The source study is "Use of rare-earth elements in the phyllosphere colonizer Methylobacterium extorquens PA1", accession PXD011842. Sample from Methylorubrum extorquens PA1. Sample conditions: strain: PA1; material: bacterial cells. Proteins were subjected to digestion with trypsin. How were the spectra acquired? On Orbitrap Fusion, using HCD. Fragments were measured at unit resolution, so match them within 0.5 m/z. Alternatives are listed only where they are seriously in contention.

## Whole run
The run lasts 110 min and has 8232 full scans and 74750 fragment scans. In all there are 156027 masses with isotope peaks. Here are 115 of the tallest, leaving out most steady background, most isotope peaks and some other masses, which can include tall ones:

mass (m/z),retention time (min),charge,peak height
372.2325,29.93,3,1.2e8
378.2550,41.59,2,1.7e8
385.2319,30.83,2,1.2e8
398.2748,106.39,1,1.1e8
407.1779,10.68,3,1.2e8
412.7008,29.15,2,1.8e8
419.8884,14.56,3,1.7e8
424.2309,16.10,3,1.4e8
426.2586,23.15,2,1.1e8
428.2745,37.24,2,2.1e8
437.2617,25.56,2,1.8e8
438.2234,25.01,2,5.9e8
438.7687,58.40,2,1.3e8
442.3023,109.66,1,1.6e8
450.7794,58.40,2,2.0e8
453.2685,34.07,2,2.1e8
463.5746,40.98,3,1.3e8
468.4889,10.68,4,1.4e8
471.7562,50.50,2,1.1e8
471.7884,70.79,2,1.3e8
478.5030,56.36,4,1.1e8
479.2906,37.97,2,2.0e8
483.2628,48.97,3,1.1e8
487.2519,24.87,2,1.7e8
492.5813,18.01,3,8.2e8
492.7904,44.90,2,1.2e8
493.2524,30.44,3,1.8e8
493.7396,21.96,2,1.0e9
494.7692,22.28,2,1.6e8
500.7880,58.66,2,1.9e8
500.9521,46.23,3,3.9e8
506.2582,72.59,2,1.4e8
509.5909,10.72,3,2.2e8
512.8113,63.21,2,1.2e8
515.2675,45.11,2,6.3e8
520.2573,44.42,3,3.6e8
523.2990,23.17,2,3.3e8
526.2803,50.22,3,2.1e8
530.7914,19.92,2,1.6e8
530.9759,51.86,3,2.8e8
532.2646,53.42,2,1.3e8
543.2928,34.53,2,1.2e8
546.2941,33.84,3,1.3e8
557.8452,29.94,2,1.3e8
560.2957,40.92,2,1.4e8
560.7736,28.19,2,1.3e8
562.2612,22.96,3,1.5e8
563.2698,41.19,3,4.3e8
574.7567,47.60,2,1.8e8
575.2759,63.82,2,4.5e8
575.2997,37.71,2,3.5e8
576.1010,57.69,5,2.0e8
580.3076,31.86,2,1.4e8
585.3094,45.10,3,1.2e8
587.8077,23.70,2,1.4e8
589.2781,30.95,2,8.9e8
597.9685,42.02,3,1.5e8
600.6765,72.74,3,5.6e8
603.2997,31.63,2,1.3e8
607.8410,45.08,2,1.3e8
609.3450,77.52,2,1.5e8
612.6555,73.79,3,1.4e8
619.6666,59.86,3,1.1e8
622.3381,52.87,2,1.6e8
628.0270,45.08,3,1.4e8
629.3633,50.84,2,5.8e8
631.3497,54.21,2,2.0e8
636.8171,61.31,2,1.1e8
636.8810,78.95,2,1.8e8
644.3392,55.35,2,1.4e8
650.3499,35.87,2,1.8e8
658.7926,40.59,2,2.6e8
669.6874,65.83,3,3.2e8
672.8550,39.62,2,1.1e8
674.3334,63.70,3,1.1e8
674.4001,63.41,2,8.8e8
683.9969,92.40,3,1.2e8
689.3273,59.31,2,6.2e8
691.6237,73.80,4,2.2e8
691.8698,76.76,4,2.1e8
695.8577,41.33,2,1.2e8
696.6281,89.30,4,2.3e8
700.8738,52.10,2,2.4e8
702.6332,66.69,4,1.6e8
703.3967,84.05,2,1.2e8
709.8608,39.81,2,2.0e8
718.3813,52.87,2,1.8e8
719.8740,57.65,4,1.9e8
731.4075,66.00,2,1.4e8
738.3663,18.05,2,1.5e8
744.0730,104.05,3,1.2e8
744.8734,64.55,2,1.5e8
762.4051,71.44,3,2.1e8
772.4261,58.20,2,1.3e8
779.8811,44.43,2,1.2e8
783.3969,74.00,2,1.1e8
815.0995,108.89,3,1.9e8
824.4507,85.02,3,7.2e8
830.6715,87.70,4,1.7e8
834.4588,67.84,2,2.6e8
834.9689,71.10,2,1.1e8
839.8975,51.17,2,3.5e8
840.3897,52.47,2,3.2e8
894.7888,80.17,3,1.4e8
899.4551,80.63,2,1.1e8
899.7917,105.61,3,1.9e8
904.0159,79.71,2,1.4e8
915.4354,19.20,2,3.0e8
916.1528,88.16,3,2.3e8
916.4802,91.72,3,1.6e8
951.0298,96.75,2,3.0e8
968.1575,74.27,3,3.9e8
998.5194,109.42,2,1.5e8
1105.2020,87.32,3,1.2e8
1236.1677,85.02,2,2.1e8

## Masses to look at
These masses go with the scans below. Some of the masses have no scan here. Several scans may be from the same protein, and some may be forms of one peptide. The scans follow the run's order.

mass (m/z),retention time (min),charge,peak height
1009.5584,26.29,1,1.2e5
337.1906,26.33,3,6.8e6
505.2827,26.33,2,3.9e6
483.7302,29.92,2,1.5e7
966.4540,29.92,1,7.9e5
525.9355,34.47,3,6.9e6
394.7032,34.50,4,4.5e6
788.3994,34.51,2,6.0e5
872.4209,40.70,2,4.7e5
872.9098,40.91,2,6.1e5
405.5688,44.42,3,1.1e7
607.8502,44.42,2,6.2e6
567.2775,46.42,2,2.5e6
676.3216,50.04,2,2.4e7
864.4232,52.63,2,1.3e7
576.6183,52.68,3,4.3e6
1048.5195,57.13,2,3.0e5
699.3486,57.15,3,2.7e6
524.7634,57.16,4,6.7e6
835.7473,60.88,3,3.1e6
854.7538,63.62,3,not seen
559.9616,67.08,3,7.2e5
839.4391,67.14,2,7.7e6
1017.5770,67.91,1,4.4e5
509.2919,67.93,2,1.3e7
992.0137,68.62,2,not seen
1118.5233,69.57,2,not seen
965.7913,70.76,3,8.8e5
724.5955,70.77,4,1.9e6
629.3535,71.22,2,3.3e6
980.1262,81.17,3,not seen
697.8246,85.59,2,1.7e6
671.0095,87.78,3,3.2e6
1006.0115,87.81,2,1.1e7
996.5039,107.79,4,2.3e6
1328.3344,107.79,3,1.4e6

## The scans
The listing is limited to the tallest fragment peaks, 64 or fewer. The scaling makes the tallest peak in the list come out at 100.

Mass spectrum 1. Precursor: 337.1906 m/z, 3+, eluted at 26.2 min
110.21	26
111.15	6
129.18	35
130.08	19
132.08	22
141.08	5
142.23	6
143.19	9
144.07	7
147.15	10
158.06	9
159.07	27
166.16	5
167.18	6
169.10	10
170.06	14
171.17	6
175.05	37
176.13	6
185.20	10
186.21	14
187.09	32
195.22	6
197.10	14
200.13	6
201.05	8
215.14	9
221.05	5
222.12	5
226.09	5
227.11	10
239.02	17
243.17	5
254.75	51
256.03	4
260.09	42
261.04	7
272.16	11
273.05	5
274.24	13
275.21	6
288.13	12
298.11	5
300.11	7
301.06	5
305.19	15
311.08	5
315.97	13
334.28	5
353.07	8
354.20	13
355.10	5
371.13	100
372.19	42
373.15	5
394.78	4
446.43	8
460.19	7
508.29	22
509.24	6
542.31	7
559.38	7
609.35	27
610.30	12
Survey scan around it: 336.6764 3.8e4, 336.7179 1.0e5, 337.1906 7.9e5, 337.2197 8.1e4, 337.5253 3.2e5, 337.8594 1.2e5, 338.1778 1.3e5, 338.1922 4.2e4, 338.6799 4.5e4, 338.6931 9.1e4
Annotated peaks:
  175.05 y1 +R
  274.24 y2 +V
  371.13 y3 +P
  186.21 y3^2
  508.29 y4 +H
  254.75 y4^2
  609.35 y5 +T
  305.19 y5^2
  288.13 b2 +TW
  158.06 y1-NH3
  354.20 y3-NH3
  260.09 a2
  110.21 imm(H)
  159.07 imm(W)
  509.24 y4 iso1
  610.30 y5 iso1
Peptide matches:
  TWITHPVR, probability 99%
From: Acyl-CoA dehydrogenase family protein (KEC54_12600, A0AAX3WN27, Methylorubrum extorquens)

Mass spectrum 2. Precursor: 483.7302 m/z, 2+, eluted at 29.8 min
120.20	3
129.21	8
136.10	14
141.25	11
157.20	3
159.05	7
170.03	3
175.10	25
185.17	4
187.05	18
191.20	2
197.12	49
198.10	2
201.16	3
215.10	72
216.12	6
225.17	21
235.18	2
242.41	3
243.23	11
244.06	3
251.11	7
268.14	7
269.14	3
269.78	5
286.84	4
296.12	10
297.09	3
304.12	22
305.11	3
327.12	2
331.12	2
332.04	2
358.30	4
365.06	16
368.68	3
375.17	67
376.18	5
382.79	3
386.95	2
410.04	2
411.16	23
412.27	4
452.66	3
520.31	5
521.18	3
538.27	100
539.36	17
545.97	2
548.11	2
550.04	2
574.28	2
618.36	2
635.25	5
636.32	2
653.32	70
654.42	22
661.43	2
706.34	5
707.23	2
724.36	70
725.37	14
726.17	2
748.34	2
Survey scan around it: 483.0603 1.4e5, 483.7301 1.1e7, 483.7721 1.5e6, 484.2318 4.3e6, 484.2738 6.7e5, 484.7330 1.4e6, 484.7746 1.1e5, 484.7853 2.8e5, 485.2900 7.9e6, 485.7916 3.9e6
Annotated peaks:
  175.10 y1 +R
  304.12 y2 +E
  375.17 y3 +A
  538.27 y4 +Y
  653.32 y5 +D
  327.12 y5^2
  724.36 y6 +A
  243.23 b2 +EL
  157.20 y1-H2O
  520.31 y4-H2O
  706.34 y6-H2O
  225.17 b2-H2O
  296.12 b3-H2O
  411.16 b4-H2O
  574.28 b5-H2O
  215.10 a2
  136.10 imm(Y)
  376.18 y3 iso1
  412.27 b4-H2O iso1
  539.36 y4 iso1
  654.42 y5 iso1
  725.37 y6 iso1
Peptide matches:
  ELADYAER, probability 99%
From: Acyl-CoA dehydrogenase family protein (KEC54_12600, A0AAX3WN27, Methylorubrum extorquens)

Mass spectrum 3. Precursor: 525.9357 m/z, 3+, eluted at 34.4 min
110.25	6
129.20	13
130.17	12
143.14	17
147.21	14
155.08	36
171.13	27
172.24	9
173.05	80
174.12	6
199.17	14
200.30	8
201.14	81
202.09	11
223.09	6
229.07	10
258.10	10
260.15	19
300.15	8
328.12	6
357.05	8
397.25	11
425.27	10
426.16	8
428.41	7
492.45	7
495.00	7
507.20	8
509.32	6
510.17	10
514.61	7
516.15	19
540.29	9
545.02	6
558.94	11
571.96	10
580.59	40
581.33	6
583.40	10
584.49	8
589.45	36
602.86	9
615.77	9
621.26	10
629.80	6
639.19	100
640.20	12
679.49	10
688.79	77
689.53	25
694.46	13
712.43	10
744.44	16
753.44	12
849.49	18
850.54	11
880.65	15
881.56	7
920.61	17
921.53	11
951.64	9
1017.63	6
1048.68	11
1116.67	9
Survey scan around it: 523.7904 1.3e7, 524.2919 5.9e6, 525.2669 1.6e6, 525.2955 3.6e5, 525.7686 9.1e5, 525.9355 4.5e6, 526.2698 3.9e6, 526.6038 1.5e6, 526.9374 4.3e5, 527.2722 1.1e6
Annotated peaks:
  147.21 y1 +K
  260.15 y2 +L
  397.25 y3 +H
  199.17 y3^2
  583.40 y4 +W
  712.43 y5 +E
  357.05 y5^2
  849.49 y6 +H
  425.27 y6^2
  920.61 y7 +A
  1048.68 y8 +Q
  589.45 y9^2 +E
  639.19 y10^2 +V
  688.79 y11^2 +V
  201.14 b2 +AE
  300.15 b3 +V
  129.20 y1-H2O
  694.46 y5-H2O
  629.80 y10-H2O^2
  679.49 y11-H2O^2
  173.05 a2
  110.25 imm(H)
  850.54 y6 iso1
  921.53 y7 iso1
Peptide matches:
  AEVVEQAHEWHLK, probability 99%
From: Acyl-CoA dehydrogenase family protein (KEC54_12600, A0AAX3WN27, Methylorubrum extorquens)

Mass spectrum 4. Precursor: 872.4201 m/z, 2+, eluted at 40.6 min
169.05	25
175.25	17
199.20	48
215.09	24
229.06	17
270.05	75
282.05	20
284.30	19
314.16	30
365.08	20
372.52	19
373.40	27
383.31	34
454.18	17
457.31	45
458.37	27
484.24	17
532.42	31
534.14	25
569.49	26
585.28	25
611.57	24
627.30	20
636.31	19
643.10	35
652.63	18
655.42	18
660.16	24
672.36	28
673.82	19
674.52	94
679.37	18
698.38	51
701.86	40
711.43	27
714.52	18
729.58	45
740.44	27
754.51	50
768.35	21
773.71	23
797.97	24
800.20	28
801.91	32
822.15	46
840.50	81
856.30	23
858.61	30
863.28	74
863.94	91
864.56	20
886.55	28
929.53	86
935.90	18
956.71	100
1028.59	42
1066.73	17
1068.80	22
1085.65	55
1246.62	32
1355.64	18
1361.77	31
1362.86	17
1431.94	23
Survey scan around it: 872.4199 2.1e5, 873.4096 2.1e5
Annotated peaks:
  175.25 y1 +R
  457.31 y4 +PAN
  672.36 y6 +NT
  729.58 y7 +G
  929.53 y9 +AE
  1028.59 y10 +V
  1246.62 y12 +AM[+15.9949]
  1361.77 y13 +D
  773.71 y15^2 +AI
  822.15 y16^2 +P
  199.20 b2 +TP
  383.31 b4 +AI
  569.49 b6 +DA
  886.55 b9 +M[+15.9949]VA
  655.42 y6-NH3
  711.43 y7-H2O
  698.38 b7-H2O
  863.28 precursor-H2O^2
  1362.86 y13 iso1
Peptide matches:
  TPAIDAM[+15.9949]VAEGNTPANR, probability 99%
From: Acyl-CoA dehydrogenase family protein (KEC54_12600, A0AAX3WN27, Methylorubrum extorquens)

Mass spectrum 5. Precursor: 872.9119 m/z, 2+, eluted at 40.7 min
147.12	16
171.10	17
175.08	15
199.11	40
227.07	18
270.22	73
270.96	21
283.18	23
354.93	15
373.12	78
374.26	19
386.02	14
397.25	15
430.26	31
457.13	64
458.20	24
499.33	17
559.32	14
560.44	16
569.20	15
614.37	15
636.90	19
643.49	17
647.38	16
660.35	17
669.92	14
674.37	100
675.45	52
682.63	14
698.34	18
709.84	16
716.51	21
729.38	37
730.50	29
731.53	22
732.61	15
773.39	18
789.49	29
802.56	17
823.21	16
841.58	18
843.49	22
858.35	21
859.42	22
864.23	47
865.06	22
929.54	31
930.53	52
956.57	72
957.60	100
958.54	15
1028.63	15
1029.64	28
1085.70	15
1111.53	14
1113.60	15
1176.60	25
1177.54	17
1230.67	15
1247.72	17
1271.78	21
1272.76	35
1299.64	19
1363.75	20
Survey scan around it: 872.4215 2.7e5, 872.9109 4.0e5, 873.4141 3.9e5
Against scan 4, the neutral mass is about 0.98 Da heavier. Shared peaks include scan 4's b2, b6 and y1.
Annotated peaks:
  175.08 y1 +R
  559.32 y5
  859.42 y8 +EGN
  430.26 y8^2
  930.53 y9 +A
  1029.64 y10 +V
  1176.60 y11 +M[+15.9949]
  1247.72 y12 +A
  199.11 b2 +TP
  270.22 b3 +A
  569.20 b6 +IDA
  716.51 b7 +M[+15.9949]
  1230.67 y12-NH3
  698.34 b7-H2O
  171.10 a2
  864.23 precursor-H2O^2
  1177.54 y11 iso1
Peptide matches:
  TPAIDAM[+15.9949]VAEGNTPAN[+0.9840]R, probability 75%
  TPAIDAM[+15.9949]VAEGN[+0.9840]TPANR, probability 10%
From: Acyl-CoA dehydrogenase family protein (KEC54_12600, A0AAX3WN27, Methylorubrum extorquens)

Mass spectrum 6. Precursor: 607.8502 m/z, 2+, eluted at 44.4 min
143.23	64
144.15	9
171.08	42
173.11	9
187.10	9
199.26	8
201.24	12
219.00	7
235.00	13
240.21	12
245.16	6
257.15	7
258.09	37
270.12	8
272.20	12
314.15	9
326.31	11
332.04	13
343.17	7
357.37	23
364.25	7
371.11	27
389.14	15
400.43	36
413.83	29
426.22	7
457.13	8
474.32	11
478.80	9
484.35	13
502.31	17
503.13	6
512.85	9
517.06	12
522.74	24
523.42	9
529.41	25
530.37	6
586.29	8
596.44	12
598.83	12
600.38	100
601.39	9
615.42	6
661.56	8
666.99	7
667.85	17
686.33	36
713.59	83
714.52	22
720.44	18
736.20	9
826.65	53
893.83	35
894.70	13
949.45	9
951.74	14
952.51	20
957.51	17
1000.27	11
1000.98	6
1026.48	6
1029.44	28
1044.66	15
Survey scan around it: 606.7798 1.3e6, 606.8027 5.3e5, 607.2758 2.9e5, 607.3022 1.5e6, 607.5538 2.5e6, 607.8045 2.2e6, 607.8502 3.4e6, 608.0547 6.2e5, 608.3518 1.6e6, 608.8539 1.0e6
Annotated peaks:
  272.20 y2 +PR
  400.43 y3 +K
  529.41 y4 +E
  600.38 y5 +A
  713.59 y6 +I
  357.37 y6^2
  826.65 y7 +L
  413.83 y7^2
  957.51 y8 +M
  1044.66 y9 +S
  522.74 y9^2
  171.08 b2 +GL
  258.09 b3 +S
  389.14 b4 +M
  502.31 b5 +L
  615.42 b6 +I
  686.33 b7 +A
  1026.48 y9-H2O
  240.21 b3-H2O
  371.11 b4-H2O
  484.35 b5-H2O
  143.23 a2
  598.83 precursor-H2O^2
  503.13 b5 iso1
  530.37 y4 iso1
  601.39 y5 iso1
  714.52 y6 iso1
Peptide matches:
  GLSMLIAEKPR, probability 99%
From: Acyl-CoA dehydrogenase family protein (KEC54_12600, A0AAX3WN27, Methylorubrum extorquens)

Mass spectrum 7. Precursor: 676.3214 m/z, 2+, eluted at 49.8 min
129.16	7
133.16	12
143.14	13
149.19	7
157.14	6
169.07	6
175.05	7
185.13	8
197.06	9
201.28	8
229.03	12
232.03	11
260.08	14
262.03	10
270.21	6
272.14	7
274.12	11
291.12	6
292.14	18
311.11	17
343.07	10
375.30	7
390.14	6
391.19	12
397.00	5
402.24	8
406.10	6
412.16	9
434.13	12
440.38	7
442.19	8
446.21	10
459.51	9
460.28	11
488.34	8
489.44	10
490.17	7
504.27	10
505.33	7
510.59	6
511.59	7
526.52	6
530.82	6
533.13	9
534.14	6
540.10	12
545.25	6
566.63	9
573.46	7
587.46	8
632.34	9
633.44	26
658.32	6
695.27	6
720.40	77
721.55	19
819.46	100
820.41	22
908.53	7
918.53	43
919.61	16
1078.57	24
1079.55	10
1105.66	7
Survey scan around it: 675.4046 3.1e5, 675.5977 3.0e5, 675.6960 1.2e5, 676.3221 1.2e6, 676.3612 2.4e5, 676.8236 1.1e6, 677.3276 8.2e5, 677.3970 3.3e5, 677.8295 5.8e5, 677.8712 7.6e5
Annotated peaks:
  175.05 y1 +R
  375.30 y3 +LS
  504.27 y4 +E
  633.44 y5 +E
  720.40 y6 +S
  819.46 y7 +V
  918.53 y8 +V
  1078.57 y9 +C[+57.0215]
  143.14 b2 +AA
  274.12 b3 +M
  434.13 b4 +C[+57.0215]
  533.13 b5 +V
  632.34 b6 +V
  157.14 y1-H2O
  530.82 y9-H2O^2
  406.10 a4
  721.55 y6 iso1
  820.41 y7 iso1
  919.61 y8 iso1
  1079.55 y9 iso1
Peptide matches:
  AAMC[+57.0215]VVSEELSR, probability 99%
From: Acyl-CoA dehydrogenase family protein (KEC54_12600, A0AAX3WN27, Methylorubrum extorquens)

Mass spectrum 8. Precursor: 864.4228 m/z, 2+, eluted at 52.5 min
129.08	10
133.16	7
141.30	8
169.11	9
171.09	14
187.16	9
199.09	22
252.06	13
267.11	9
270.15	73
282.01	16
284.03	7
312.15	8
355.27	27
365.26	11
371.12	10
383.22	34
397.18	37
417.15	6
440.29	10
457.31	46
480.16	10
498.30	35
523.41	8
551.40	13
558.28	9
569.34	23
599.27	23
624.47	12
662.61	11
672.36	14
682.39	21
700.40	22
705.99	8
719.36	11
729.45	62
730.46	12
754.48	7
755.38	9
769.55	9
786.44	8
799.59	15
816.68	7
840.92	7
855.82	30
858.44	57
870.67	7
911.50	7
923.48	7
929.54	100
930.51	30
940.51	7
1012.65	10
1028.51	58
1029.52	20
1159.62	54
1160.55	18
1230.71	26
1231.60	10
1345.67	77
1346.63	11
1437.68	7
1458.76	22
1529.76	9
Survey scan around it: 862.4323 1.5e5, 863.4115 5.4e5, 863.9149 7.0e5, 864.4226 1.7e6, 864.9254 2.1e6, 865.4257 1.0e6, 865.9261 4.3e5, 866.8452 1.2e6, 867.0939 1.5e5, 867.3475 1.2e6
Relative to scan 4, the neutral mass is about 15.99 Da lighter. Recurring here: that scan's b2, b4, b6, y4, y6, y7, y9 and y10. Shifted by that mass: that scan's b9 to 870.67, y12 to 1230.71, y13 to 1345.67.
Annotated peaks:
  457.31 y4
  558.28 y5 +T
  672.36 y6 +N
  729.45 y7 +G
  858.44 y8 +E
  929.54 y9 +A
  1028.51 y10 +V
  1159.62 y11 +M
  1230.71 y12 +A
  1345.67 y13 +D
  1458.76 y14 +I
  1529.76 y15 +A
  199.09 b2 +TP
  270.15 b3 +A
  383.22 b4 +I
  498.30 b5 +D
  569.34 b6 +A
  700.40 b7 +M
  799.59 b8 +V
  870.67 b9 +A
  440.29 y4-NH3
  911.50 y9-H2O
  252.06 b3-H2O
  365.26 b4-H2O
  480.16 b5-H2O
  551.40 b6-H2O
  682.39 b7-H2O
  171.09 a2
  355.27 a4
  855.82 precursor-H2O^2
  730.46 y7 iso1
  930.51 y9 iso1
  1029.52 y10 iso1
  1160.55 y11 iso1
  1231.60 y12 iso1
  1346.63 y13 iso1
Peptide matches:
  TPAIDAMVAEGNTPANR, probability 99%
From: Acyl-CoA dehydrogenase family protein (KEC54_12600, A0AAX3WN27, Methylorubrum extorquens)

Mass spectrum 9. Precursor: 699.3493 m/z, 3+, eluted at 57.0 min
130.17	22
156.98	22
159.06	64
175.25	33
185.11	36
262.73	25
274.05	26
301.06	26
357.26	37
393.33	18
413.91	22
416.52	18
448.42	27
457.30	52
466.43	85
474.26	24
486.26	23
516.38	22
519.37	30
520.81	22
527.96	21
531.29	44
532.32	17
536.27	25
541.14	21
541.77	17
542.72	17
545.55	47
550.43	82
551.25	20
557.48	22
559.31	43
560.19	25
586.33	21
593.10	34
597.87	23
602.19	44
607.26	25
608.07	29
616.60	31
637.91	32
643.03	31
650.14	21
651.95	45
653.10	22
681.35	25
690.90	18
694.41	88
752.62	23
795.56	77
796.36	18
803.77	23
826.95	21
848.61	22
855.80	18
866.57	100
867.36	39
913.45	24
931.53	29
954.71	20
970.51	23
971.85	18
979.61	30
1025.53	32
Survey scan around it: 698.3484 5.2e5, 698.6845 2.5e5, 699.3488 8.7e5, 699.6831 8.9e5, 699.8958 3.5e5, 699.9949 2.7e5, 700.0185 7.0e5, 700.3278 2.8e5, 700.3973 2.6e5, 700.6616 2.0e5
Annotated peaks:
  175.25 y1 +R
  474.26 y4 +EAV
  531.29 y5 +G
  694.41 y6 +Y
  795.56 y7 +T
  866.57 y8 +A
  979.61 y9 +L
  520.81 y14^3
  931.53 b9
  466.43 b9^2
  559.31 b10^2 +W
  519.37 b5-H2O
  457.30 b9-H2O^2 or y4-NH3
  159.06 imm(W)
  532.32 y5 iso1
  796.36 y7 iso1
Peptide matches:
  EQHAAHGLSWLATYGEAVR, probability 99%
From: Acyl-CoA dehydrogenase family protein (KEC54_12600, A0AAX3WN27, Methylorubrum extorquens)

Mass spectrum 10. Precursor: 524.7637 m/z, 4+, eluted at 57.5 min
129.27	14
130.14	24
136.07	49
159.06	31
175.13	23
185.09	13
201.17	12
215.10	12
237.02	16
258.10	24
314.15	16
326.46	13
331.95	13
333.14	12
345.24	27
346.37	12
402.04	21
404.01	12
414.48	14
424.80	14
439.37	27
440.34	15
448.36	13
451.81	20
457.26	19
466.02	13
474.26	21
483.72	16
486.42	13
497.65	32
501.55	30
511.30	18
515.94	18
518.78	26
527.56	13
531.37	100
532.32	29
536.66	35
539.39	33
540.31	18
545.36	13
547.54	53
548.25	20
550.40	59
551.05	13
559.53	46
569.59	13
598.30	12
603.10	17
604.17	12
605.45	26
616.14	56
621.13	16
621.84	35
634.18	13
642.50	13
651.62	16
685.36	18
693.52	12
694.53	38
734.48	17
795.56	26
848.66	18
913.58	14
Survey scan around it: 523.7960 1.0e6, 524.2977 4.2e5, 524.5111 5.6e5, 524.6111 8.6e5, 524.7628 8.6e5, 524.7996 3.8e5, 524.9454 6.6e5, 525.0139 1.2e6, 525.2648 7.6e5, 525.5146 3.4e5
The same neutral mass as scan 9, in a different charge state and at about the same time. Shared peaks include scan 9's b10^2, y1, y4, y5, y6 and y7.
Annotated peaks:
  175.13 y1 +R
  345.24 y3 +AV
  474.26 y4 +E
  531.37 y5 +G
  694.53 y6 +Y
  795.56 y7 +T
  258.10 b2 +EQ
  559.53 b10^2
  616.14 b11^2 +L
  651.62 b12^2 +A
  550.40 b10-H2O^2
  642.50 b12-H2O^2
  457.26 y4-NH3 or b9-H2O^2
  136.07 imm(Y)
  159.06 imm(W)
  532.32 y5 iso1
Peptide matches:
  EQHAAHGLSWLATYGEAVR, probability 99%
From: Acyl-CoA dehydrogenase family protein (KEC54_12600, A0AAX3WN27, Methylorubrum extorquens)

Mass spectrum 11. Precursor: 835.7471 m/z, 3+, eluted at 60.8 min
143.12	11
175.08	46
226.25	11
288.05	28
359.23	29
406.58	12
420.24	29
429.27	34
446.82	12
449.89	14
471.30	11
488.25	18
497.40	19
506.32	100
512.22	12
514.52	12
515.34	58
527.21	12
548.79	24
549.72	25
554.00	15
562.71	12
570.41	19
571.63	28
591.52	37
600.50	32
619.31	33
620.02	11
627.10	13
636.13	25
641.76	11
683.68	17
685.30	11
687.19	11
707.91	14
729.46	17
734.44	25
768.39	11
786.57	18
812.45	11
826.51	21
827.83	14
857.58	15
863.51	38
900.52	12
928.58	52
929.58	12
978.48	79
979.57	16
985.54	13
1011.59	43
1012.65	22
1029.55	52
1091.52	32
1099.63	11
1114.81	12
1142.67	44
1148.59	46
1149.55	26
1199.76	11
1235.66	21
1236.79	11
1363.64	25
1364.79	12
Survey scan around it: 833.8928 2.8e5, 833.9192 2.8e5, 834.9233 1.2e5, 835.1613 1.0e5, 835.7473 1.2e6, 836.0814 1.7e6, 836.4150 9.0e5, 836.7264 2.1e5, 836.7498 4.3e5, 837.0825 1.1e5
Annotated peaks:
  175.08 y1 +R
  359.23 y3 +AI
  488.25 y4 +E
  619.31 y5 +M
  734.44 y6 +D
  863.51 y7 +E
  978.48 y8 +D
  1091.52 y9 +L
  1148.59 y10 +G
  1235.66 y11 +S
  1363.64 y13 +GA
  729.46 b7
  786.57 b8 +G
  857.58 b9 +A
  429.27 b9^2
  928.58 b10 +A
  1029.55 b11 +T
  515.34 b11^2
  1142.67 b12 +I
  1199.76 b13 +G
  600.50 b13^2
  636.13 b14^2 +A
  707.91 b16^2 +SG
  471.30 y4-NH3
  768.39 b8-H2O
  1011.59 b11-H2O
  591.52 b13-H2O^2
  627.10 b14-H2O^2
  900.52 a10
  929.58 b10 iso1
  979.57 y8 iso1
  1012.65 b11-H2O iso1
  1149.55 y10 iso1
  1236.79 y11 iso1
  1364.79 y13 iso1
Peptide matches:
  IREATSAGAATIGASGLDEDMEAIR, probability 99%
From: Acyl-CoA dehydrogenase family protein (KEC54_12600, A0AAX3WN27, Methylorubrum extorquens)

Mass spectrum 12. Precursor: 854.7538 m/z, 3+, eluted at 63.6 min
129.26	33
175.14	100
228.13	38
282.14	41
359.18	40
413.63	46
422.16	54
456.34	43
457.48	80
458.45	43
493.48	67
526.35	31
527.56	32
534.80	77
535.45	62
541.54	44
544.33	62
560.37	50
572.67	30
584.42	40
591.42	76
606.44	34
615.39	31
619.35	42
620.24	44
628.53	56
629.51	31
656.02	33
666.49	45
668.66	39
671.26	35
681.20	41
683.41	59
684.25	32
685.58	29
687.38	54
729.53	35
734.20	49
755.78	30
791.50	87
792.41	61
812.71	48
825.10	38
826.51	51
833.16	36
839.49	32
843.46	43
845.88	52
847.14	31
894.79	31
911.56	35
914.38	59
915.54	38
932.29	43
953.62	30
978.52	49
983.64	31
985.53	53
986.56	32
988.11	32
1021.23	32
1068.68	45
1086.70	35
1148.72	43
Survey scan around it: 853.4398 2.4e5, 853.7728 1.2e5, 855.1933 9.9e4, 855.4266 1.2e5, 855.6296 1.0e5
Relative to scan 11, the neutral mass is about 57.02 Da heavier. The peaks in common include scan 11's y1, y3, y5, y6, y8 and y10. Moved by the same mass: scan 11's b8 to 843.46, b9 to 914.38, b10 to 985.53, b11 to 1086.70.
Annotated peaks:
  175.14 y1 +R
  359.18 y3 +AI
  619.35 y5 +ME
  734.20 y6 +D
  978.52 y8 +DE
  1148.72 y10 +GL
  825.10 y16^2
  456.34 b3 +[+57.0215]-IRE
  843.46 b8
  914.38 b9 +A
  985.53 b10 +A
  493.48 b10^2
  1086.70 b11 +T
  915.54 b9 iso1
  986.56 b10 iso1
Peptide matches:
  [+57.0215]-IREATSAGAATIGASGLDEDMEAIR, probability 70%
From: Acyl-CoA dehydrogenase family protein (KEC54_12600, A0AAX3WN27, Methylorubrum extorquens), if the peptide is right

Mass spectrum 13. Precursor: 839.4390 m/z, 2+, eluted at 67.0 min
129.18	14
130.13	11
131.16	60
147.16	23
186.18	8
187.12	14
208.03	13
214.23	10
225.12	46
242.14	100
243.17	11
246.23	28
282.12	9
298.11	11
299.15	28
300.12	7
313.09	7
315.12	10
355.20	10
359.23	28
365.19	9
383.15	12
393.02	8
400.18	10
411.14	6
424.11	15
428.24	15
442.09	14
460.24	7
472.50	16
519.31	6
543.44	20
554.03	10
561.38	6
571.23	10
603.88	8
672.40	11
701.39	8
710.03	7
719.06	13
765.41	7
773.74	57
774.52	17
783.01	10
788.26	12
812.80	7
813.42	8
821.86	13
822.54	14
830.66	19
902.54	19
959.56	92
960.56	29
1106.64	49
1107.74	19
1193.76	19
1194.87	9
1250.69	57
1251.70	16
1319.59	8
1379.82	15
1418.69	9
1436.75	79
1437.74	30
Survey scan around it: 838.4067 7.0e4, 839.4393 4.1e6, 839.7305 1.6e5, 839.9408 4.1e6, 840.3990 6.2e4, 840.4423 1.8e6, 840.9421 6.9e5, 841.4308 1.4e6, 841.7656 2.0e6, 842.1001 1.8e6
Annotated peaks:
  147.16 y1 +K
  246.23 y2 +V
  359.23 y3 +L
  472.50 y4 +L
  543.44 y5 +A
  672.40 y6 +E
  902.54 y8 +ET
  959.56 y9 +G
  1106.64 y10 +F
  554.03 y10^2
  1193.76 y11 +S
  1250.69 y12 +G
  1379.82 y13 +E
  1436.75 y14 +G
  719.06 y14^2
  783.01 y15^2 +Q
  242.14 b2 +LQ
  299.15 b3 +G
  428.24 b4 +E
  1319.59 b13
  129.18 y1-H2O
  1418.69 y14-H2O
  710.03 y14-H2O^2
  225.12 b2-NH3
  282.12 b3-NH3
  411.14 b4-NH3
  701.39 b7-H2O
  214.23 a2
  400.18 a4
  773.74 y7 or y15-H2O^2
  830.66 precursor-H2O^2
  960.56 y9 iso1
  1107.74 y10 iso1
  1194.87 y11 iso1
  1251.70 y12 iso1
  1437.74 y14 iso1
Peptide matches:
  LQGEGSFGETEALLVK, probability 99%
From: Acyl-CoA dehydrogenase family protein (KEC54_12600, A0AAX3WN27, Methylorubrum extorquens)

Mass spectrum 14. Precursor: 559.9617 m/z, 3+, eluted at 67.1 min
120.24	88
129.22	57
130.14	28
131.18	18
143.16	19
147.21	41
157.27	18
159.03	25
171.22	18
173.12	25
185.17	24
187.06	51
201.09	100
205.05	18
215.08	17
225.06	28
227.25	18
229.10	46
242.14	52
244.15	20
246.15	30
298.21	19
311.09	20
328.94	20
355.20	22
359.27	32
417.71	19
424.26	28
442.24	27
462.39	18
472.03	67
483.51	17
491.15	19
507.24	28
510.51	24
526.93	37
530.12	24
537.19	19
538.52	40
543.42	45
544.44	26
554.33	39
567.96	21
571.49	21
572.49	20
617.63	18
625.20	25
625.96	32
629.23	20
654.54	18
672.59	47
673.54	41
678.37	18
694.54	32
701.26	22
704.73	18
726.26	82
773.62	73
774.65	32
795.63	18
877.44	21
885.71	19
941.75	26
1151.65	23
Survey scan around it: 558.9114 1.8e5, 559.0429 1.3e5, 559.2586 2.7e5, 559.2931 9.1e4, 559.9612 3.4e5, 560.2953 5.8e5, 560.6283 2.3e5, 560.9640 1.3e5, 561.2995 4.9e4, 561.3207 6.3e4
The same neutral mass as scan 13, in a different charge state and at about the same time. Shared peaks include scan 13's b2, y1, y2, y3, y5 and y6.
Annotated peaks:
  147.21 y1 +K
  246.15 y2 +V
  359.27 y3 +L
  543.42 y5 +AL
  672.59 y6 +E
  773.62 y7 +T
  625.96 y12^2
  242.14 b2 +LQ
  129.22 y1-H2O
  654.54 y6-H2O
  225.06 b2-NH3
  701.26 b7-H2O
  120.24 imm(F)
  774.65 y7 iso1
Peptide matches:
  LQGEGSFGETEALLVK, probability 99%
From: Acyl-CoA dehydrogenase family protein (KEC54_12600, A0AAX3WN27, Methylorubrum extorquens)

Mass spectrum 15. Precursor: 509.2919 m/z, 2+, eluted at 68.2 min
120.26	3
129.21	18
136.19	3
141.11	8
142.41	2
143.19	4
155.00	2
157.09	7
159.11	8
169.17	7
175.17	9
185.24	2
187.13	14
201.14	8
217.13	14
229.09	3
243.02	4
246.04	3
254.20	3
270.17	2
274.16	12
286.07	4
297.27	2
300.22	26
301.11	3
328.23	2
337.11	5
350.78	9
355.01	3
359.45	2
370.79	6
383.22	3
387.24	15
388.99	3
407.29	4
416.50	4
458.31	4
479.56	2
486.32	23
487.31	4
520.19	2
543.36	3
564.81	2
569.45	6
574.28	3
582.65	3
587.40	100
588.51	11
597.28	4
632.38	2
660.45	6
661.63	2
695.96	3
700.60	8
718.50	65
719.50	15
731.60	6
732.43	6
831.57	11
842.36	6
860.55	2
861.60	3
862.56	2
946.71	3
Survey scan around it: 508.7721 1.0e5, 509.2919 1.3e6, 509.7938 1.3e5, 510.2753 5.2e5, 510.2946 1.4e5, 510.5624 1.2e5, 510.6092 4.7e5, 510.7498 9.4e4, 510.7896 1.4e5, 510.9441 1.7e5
Annotated peaks:
  175.17 y1 +R
  274.16 y2 +V
  387.24 y3 +L
  486.32 y4 +V
  587.40 y5 +T
  718.50 y6 +M
  831.57 y7 +I
  187.13 b2 +AD
  300.22 b3 +I
  569.45 y5-H2O
  350.78 y6-H2O^2
  169.17 b2-H2O
  159.11 a2
  487.31 y4 iso1
  588.51 y5 iso1
  719.50 y6 iso1
Peptide matches:
  ADIMTVLVR, probability 99%
From: Acyl-CoA dehydrogenase family protein (KEC54_12600, A0AAX3WN27, Methylorubrum extorquens)

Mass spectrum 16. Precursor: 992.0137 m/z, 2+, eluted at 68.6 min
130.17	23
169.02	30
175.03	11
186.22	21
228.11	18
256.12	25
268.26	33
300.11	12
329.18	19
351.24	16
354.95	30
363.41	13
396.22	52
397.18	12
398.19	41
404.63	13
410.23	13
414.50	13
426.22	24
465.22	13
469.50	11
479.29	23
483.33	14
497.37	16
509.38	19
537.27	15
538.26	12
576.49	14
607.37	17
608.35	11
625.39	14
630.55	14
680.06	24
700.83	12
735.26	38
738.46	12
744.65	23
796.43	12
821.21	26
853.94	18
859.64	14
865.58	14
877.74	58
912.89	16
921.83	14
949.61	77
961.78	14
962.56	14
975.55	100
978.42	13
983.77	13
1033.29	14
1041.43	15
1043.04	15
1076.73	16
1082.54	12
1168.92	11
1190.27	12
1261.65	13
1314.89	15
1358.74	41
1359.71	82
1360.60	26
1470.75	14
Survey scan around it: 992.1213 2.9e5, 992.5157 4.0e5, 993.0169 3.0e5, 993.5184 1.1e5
Annotated peaks:
  961.78 y9
  1076.73 y10 +D
  1261.65 y12 +AN
  1358.74 y13 +P
  680.06 y13^2
  877.74 y17^2
  398.19 b5
  497.37 b6 +V
  625.39 b7 +Q
  130.17 y1-NH3
  483.33 y5-H2O
  479.29 b6-H2O
  607.37 b7-H2O
Peptide matches:
  AASPAVQPANDPTDFVALAK, probability 90%
From: Acyl-CoA dehydrogenase family protein (KEC54_12600, A0AAX3WN27, Methylorubrum extorquens)

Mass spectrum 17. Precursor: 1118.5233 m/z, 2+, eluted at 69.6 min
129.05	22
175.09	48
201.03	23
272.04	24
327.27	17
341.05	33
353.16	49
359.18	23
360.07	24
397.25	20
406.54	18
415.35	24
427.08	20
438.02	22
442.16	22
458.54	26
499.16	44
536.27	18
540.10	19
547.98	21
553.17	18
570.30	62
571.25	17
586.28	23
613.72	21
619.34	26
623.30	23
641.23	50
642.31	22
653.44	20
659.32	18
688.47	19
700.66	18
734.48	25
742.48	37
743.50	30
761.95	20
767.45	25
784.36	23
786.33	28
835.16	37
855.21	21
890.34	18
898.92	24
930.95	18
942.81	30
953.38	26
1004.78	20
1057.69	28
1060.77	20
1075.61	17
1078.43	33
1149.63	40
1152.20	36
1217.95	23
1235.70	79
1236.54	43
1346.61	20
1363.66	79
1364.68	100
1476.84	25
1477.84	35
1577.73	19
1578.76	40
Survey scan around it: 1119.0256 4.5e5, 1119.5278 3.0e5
Compared with scan 11, the neutral mass is about 269.19 Da lighter. Recurring here: scan 11's y1, y3, y5, y6, y11 and y13. Shifted by that mass: that scan's b10 to 659.32 (b8 here).
Annotated peaks:
  175.09 y1 +R
  359.18 y3 +AI
  619.34 y5 +ME
  734.48 y6 +D
  1235.70 y11
  1363.66 y13 +GA
  1476.84 y14 +I
  1577.73 y15 +T
  201.03 b2 +EA
  659.32 b8
  1346.61 y13-NH3
  442.16 b5-H2O
  499.16 b6-H2O
  570.30 b7-H2O
  641.23 b8-H2O
  742.48 b9-H2O
  571.25 b7-H2O iso1
  642.31 b8-H2O iso1
  1236.54 y11 iso1
Peptide matches:
  EATSAGAATIGASGLDEDMEAIR, probability 90%
From: Acyl-CoA dehydrogenase family protein (KEC54_12600, A0AAX3WN27, Methylorubrum extorquens)

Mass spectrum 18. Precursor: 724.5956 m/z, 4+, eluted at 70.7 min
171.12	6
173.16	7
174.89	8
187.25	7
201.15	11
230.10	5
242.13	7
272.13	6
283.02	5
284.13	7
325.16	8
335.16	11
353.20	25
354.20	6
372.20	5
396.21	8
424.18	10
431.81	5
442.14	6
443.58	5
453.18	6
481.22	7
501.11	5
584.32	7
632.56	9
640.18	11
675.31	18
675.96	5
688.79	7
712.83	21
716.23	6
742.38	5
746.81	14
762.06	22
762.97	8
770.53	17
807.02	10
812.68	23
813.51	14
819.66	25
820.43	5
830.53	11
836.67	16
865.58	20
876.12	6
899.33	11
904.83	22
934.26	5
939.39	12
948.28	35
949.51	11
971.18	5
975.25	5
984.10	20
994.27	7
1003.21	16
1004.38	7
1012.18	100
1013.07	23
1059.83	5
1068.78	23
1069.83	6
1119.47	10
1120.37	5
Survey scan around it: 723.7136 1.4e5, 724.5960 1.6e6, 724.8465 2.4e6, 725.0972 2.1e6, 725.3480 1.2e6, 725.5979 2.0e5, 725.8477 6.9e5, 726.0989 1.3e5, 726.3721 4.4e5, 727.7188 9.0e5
Annotated peaks:
  762.06 y12^2
  819.66 y13^2 +D
  876.12 y14^2 +L
  904.83 y15^2 +G
  948.28 y16^2 +S
  632.56 y16^3
  1012.18 y18^2 +GA
  675.31 y18^3
  1068.78 y19^2 +I
  712.83 y19^3
  1119.47 y20^2 +T
  836.67 y24^3
  865.58 y25^3 +S
  899.33 y26^3 +T
  201.15 b2 +EA
  1003.21 y18-H2O^2
  284.13 b3-H2O
  442.14 b5-H2O
  742.38 b9-H2O
  173.16 a2
Peptide matches:
  EATSAGAATIGASGLDEDMEAIRSEMRR, probability 99%
From: Acyl-CoA dehydrogenase family protein (KEC54_12600, A0AAX3WN27, Methylorubrum extorquens)

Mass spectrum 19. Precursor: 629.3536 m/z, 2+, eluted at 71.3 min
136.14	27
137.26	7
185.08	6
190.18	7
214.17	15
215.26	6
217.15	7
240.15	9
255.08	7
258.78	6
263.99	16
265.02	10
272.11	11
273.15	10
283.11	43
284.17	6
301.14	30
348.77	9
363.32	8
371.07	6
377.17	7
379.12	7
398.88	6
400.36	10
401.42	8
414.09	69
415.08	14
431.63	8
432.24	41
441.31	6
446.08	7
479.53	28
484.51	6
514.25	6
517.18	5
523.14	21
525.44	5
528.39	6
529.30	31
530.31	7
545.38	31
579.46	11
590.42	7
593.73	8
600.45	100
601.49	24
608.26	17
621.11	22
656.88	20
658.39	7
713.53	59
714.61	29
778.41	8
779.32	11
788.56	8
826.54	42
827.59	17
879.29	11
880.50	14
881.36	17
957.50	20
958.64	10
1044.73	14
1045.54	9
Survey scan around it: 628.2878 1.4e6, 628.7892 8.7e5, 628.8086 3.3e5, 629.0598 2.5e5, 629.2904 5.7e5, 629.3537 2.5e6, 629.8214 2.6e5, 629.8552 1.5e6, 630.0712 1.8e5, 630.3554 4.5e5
Relative to scan 6, this peptide measures about 43.01 Da heavier. Shared peaks include that scan's y3, y4, y5, y6, y7, y8, y9 and y9^2. Moved by the same mass: scan 6's b2 to 214.17, b3 to 301.14, b4 to 432.24, b5 to 545.38, b6 to 658.39.
Annotated peaks:
  272.11 y2 +PR
  400.36 y3 +K
  529.30 y4 +E
  600.45 y5 +A
  713.53 y6 +I
  826.54 y7 +L
  957.50 y8 +M
  479.53 y8^2
  1044.73 y9 +S
  523.14 y9^2
  579.46 y10^2 +L
  214.17 b2 +[+43.0058]-GL
  301.14 b3 +S
  432.24 b4 +M
  545.38 b5 +L
  658.39 b6 +I
  255.08 y2-NH3
  283.11 b3-H2O
  414.09 y7^2 or b4-H2O
  530.31 y4 iso1
  601.49 y5 iso1
  714.61 y6 iso1
  827.59 y7 iso1
  958.64 y8 iso1
  1045.54 y9 iso1
Peptide matches:
  [+43.0058]-GLSMLIAEKPR, probability 85%
From: Acyl-CoA dehydrogenase family protein (KEC54_12600, A0AAX3WN27, Methylorubrum extorquens)

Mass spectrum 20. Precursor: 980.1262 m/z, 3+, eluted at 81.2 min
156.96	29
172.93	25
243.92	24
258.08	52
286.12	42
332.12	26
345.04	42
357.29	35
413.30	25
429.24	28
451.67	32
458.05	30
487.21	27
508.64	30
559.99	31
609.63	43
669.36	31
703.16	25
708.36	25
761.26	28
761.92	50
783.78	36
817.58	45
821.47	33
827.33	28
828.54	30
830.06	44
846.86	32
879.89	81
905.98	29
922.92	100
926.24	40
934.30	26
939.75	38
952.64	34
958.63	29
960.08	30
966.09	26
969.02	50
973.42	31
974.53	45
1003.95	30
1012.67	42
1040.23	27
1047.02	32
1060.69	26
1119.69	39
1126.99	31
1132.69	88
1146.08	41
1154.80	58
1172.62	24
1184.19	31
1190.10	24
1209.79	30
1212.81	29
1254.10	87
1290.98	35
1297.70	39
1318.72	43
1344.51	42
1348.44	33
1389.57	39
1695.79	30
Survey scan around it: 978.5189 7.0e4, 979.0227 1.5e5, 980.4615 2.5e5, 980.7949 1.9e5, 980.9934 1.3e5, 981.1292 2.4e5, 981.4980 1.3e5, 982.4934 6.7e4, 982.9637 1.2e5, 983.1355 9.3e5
Annotated peaks:
  761.92 y12^2
  1154.80 y21^2
  1190.10 y22^2 +A
  1254.10 y24^2 +AG
  1297.70 y25^2 +S
  1348.44 y26^2 +T
  922.92 y27^3 +A
  172.93 b1 +[+43.0058]-E
  243.92 b2 +A
  345.04 b3 +T
  973.42 b11
  487.21 b11^2
  156.96 y1-H2O
Peptide matches:
  [+43.0058]-EATSAGAATIGASGLDEDMEAIRSEMRR, probability 40%
From: Acyl-CoA dehydrogenase family protein (KEC54_12600, A0AAX3WN27, Methylorubrum extorquens), if the peptide is right

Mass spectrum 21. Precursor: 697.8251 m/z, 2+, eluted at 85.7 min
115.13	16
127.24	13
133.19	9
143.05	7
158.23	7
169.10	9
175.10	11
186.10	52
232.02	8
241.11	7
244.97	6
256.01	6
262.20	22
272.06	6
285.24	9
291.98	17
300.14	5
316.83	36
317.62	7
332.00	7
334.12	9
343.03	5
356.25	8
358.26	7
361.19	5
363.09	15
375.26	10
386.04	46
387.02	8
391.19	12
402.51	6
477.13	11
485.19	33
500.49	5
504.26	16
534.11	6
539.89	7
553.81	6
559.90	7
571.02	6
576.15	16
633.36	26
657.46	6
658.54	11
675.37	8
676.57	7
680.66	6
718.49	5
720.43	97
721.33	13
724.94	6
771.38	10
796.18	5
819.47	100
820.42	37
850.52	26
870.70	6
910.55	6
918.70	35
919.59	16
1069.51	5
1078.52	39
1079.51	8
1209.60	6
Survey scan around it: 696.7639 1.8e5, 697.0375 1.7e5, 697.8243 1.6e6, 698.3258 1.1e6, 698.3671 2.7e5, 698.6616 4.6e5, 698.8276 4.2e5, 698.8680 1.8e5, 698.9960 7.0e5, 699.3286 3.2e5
Against scan 7, the neutral mass is about 43.01 Da heavier. Recurring here: scan 7's y1, y3, y4, y5, y6, y7, y8 and y9. Shifted by that mass: scan 7's b2 to 186.10, b4 to 477.13, b5 to 576.15, b6 to 675.37.
Annotated peaks:
  175.10 y1 +R
  262.20 y2 +S
  375.26 y3 +L
  504.26 y4 +E
  633.36 y5 +E
  720.43 y6 +S
  819.47 y7 +V
  918.70 y8 +V
  1078.52 y9 +C[+57.0215]
  539.89 y9^2
  1209.60 y10 +M
  115.13 b1 +[+43.0058]-A
  186.10 b2 +A
  477.13 b4 +MC[+57.0215]
  576.15 b5 +V
  675.37 b6 +V
  358.26 y3-NH3
  169.10 b2-NH3
  300.14 b3-NH3
  721.33 y6 iso1
  820.42 y7 iso1
  919.59 y8 iso1
  1079.51 y9 iso1
Peptide matches:
  [+43.0058]-AAMC[+57.0215]VVSEELSR, probability 85%
From: Acyl-CoA dehydrogenase family protein (KEC54_12600, A0AAX3WN27, Methylorubrum extorquens)

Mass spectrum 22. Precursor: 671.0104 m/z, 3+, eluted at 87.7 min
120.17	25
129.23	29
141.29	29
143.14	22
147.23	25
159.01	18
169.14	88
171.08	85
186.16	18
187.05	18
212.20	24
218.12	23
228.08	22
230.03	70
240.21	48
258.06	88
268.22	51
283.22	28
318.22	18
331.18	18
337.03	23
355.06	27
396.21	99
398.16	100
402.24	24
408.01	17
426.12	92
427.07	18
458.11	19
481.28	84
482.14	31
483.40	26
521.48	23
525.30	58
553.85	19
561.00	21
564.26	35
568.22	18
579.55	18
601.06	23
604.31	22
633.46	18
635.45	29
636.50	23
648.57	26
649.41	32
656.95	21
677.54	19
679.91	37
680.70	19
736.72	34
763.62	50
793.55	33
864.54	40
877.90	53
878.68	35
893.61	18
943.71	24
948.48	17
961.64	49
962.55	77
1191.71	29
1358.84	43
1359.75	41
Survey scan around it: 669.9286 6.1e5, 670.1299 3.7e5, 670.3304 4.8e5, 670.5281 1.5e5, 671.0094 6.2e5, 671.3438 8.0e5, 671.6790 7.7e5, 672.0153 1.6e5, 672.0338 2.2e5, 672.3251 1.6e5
Compared with scan 16, this peptide measures about 28.00 Da heavier. Recurring here: that scan's y9, y13, y13^2 and y17^2. Moved by the same mass: that scan's b5 to 426.12, b6 to 525.30.
Annotated peaks:
  147.23 y1 +K
  218.12 y2 +A
  331.18 y3 +L
  402.24 y4 +A
  648.57 y6 +FV
  763.62 y7 +D
  864.54 y8 +T
  961.64 y9 +P
  481.28 y9^2
  1358.84 y13
  679.91 y13^2
  793.55 y15^2 +VQ
  877.90 y17^2 +PA
  171.08 b2 +[+27.9949]-AA
  258.06 b3 +S
  355.06 b4 +P
  426.12 b5 +A
  525.30 b6 +V
  129.23 y1-H2O
  483.40 y5-H2O
  240.21 b3-H2O
  635.45 b7-H2O
  143.14 a2
  230.03 a3
  120.17 imm(F)
  427.07 b5 iso1
  1359.75 y13 iso1
Peptide matches:
  [+27.9949]-AASPAVQPANDPTDFVALAK, probability 90%
From: Acyl-CoA dehydrogenase family protein (KEC54_12600, A0AAX3WN27, Methylorubrum extorquens)

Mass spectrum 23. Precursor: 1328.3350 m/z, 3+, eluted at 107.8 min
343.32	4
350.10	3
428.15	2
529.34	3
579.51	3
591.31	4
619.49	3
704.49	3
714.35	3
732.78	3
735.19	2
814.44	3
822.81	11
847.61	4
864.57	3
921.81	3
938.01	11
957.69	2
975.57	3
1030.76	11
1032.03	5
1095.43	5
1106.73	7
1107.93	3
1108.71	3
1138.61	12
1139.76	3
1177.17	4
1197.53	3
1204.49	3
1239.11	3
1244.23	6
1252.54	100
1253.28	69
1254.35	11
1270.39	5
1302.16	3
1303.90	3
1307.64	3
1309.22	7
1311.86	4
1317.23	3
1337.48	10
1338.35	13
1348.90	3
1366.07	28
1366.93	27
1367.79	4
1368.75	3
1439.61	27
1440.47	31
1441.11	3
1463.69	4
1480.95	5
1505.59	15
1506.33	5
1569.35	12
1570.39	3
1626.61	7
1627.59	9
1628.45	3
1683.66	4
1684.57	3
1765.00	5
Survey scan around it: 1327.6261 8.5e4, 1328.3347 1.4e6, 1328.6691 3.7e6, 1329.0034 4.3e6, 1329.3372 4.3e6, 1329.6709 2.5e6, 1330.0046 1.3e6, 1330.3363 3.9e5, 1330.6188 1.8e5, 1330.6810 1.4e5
Annotated peaks:
  529.34 y5
  822.81 y16^2
  938.01 y18^2 +MV
  1252.54 y24^2
  1337.48 y26^2 +GI
  1366.07 y27^2 +G
  1439.61 y28^2 +F
  1626.61 y31^2 +DQM
  619.49 b6
  847.61 b8 +LD
  975.57 b9 +Q
  1106.73 b10 +M
  1480.95 b14
  957.69 b9-H2O
  1030.76 y20^2 or y10-H2O
  1107.93 b10 iso1
Peptide matches:
  IGVGEYLDQMFGGIPMSQGEMVRPTALGFTAAELAGLR, probability 90%
From: Acyl-CoA dehydrogenase family protein (KEC54_12600, A0AAX3WN27, Methylorubrum extorquens)

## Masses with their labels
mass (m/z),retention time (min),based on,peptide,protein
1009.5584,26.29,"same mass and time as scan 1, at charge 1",TWITHPVR,Acyl-CoA dehydrogenase family protein (A0AAX3WN27)
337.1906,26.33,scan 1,TWITHPVR,Acyl-CoA dehydrogenase family protein (A0AAX3WN27)
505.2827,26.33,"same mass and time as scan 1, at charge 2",TWITHPVR,Acyl-CoA dehydrogenase family protein (A0AAX3WN27)
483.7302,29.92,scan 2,ELADYAER,Acyl-CoA dehydrogenase family protein (A0AAX3WN27)
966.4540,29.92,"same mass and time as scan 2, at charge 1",ELADYAER,Acyl-CoA dehydrogenase family protein (A0AAX3WN27)
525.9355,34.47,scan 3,AEVVEQAHEWHLK,Acyl-CoA dehydrogenase family protein (A0AAX3WN27)
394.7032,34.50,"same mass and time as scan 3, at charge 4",AEVVEQAHEWHLK,Acyl-CoA dehydrogenase family protein (A0AAX3WN27)
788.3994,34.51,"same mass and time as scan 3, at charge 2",AEVVEQAHEWHLK,Acyl-CoA dehydrogenase family protein (A0AAX3WN27)
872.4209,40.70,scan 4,TPAIDAM[+15.9949]VAEGNTPANR,Acyl-CoA dehydrogenase family protein (A0AAX3WN27)
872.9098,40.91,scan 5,TPAIDAM[+15.9949]VAEGNTPAN[+0.9840]R (site uncertain),Acyl-CoA dehydrogenase family protein (A0AAX3WN27)
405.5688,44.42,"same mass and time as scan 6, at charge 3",GLSMLIAEKPR,Acyl-CoA dehydrogenase family protein (A0AAX3WN27)
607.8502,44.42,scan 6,GLSMLIAEKPR,Acyl-CoA dehydrogenase family protein (A0AAX3WN27)
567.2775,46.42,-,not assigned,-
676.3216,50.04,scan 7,AAMC[+57.0215]VVSEELSR,Acyl-CoA dehydrogenase family protein (A0AAX3WN27)
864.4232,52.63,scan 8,TPAIDAMVAEGNTPANR,Acyl-CoA dehydrogenase family protein (A0AAX3WN27)
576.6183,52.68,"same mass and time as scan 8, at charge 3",TPAIDAMVAEGNTPANR,Acyl-CoA dehydrogenase family protein (A0AAX3WN27)
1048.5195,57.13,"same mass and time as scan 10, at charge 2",EQHAAHGLSWLATYGEAVR,Acyl-CoA dehydrogenase family protein (A0AAX3WN27)
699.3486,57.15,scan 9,EQHAAHGLSWLATYGEAVR,Acyl-CoA dehydrogenase family protein (A0AAX3WN27)
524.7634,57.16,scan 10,EQHAAHGLSWLATYGEAVR,Acyl-CoA dehydrogenase family protein (A0AAX3WN27)
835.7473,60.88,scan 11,IREATSAGAATIGASGLDEDMEAIR,Acyl-CoA dehydrogenase family protein (A0AAX3WN27)
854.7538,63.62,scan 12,[+57.0215]-IREATSAGAATIGASGLDEDMEAIR (uncertain),"Acyl-CoA dehydrogenase family protein (A0AAX3WN27), if the peptide is right"
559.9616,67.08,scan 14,LQGEGSFGETEALLVK,Acyl-CoA dehydrogenase family protein (A0AAX3WN27)
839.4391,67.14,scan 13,LQGEGSFGETEALLVK,Acyl-CoA dehydrogenase family protein (A0AAX3WN27)
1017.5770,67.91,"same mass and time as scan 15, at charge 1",ADIMTVLVR,Acyl-CoA dehydrogenase family protein (A0AAX3WN27)
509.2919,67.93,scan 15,ADIMTVLVR,Acyl-CoA dehydrogenase family protein (A0AAX3WN27)
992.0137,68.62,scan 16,AASPAVQPANDPTDFVALAK,Acyl-CoA dehydrogenase family protein (A0AAX3WN27)
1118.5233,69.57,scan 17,EATSAGAATIGASGLDEDMEAIR,Acyl-CoA dehydrogenase family protein (A0AAX3WN27)
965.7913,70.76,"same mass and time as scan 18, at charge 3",EATSAGAATIGASGLDEDMEAIRSEMRR,Acyl-CoA dehydrogenase family protein (A0AAX3WN27)
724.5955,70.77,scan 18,EATSAGAATIGASGLDEDMEAIRSEMRR,Acyl-CoA dehydrogenase family protein (A0AAX3WN27)
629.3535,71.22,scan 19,[+43.0058]-GLSMLIAEKPR,Acyl-CoA dehydrogenase family protein (A0AAX3WN27)
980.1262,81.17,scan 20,[+43.0058]-EATSAGAATIGASGLDEDMEAIRSEMRR (only a guess),"Acyl-CoA dehydrogenase family protein (A0AAX3WN27), if the peptide is right"
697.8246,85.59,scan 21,[+43.0058]-AAMC[+57.0215]VVSEELSR,Acyl-CoA dehydrogenase family protein (A0AAX3WN27)
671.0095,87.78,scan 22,[+27.9949]-AASPAVQPANDPTDFVALAK,Acyl-CoA dehydrogenase family protein (A0AAX3WN27)
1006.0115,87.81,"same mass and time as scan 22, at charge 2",[+27.9949]-AASPAVQPANDPTDFVALAK,Acyl-CoA dehydrogenase family protein (A0AAX3WN27)
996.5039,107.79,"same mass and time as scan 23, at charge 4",IGVGEYLDQMFGGIPMSQGEMVRPTALGFTAAELAGLR,Acyl-CoA dehydrogenase family protein (A0AAX3WN27)
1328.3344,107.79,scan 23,IGVGEYLDQMFGGIPMSQGEMVRPTALGFTAAELAGLR,Acyl-CoA dehydrogenase family protein (A0AAX3WN27)

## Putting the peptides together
- Scans 1, 2, 3, 4, 5, 6, 7, 8, 9, 10, 11, 13, 14, 15, 16, 17, 18, 19, 21, 22 and 23: 14 peptides of Acyl-CoA dehydrogenase family protein (KEC54_12600, A0AAX3WN27, Methylorubrum extorquens). These scans cover residues 2-21, 57-154, 161-190, 194-206, 240-251, 327-343 and 353-363 of its 562 residues. Scans 12 and 20 may belong here too.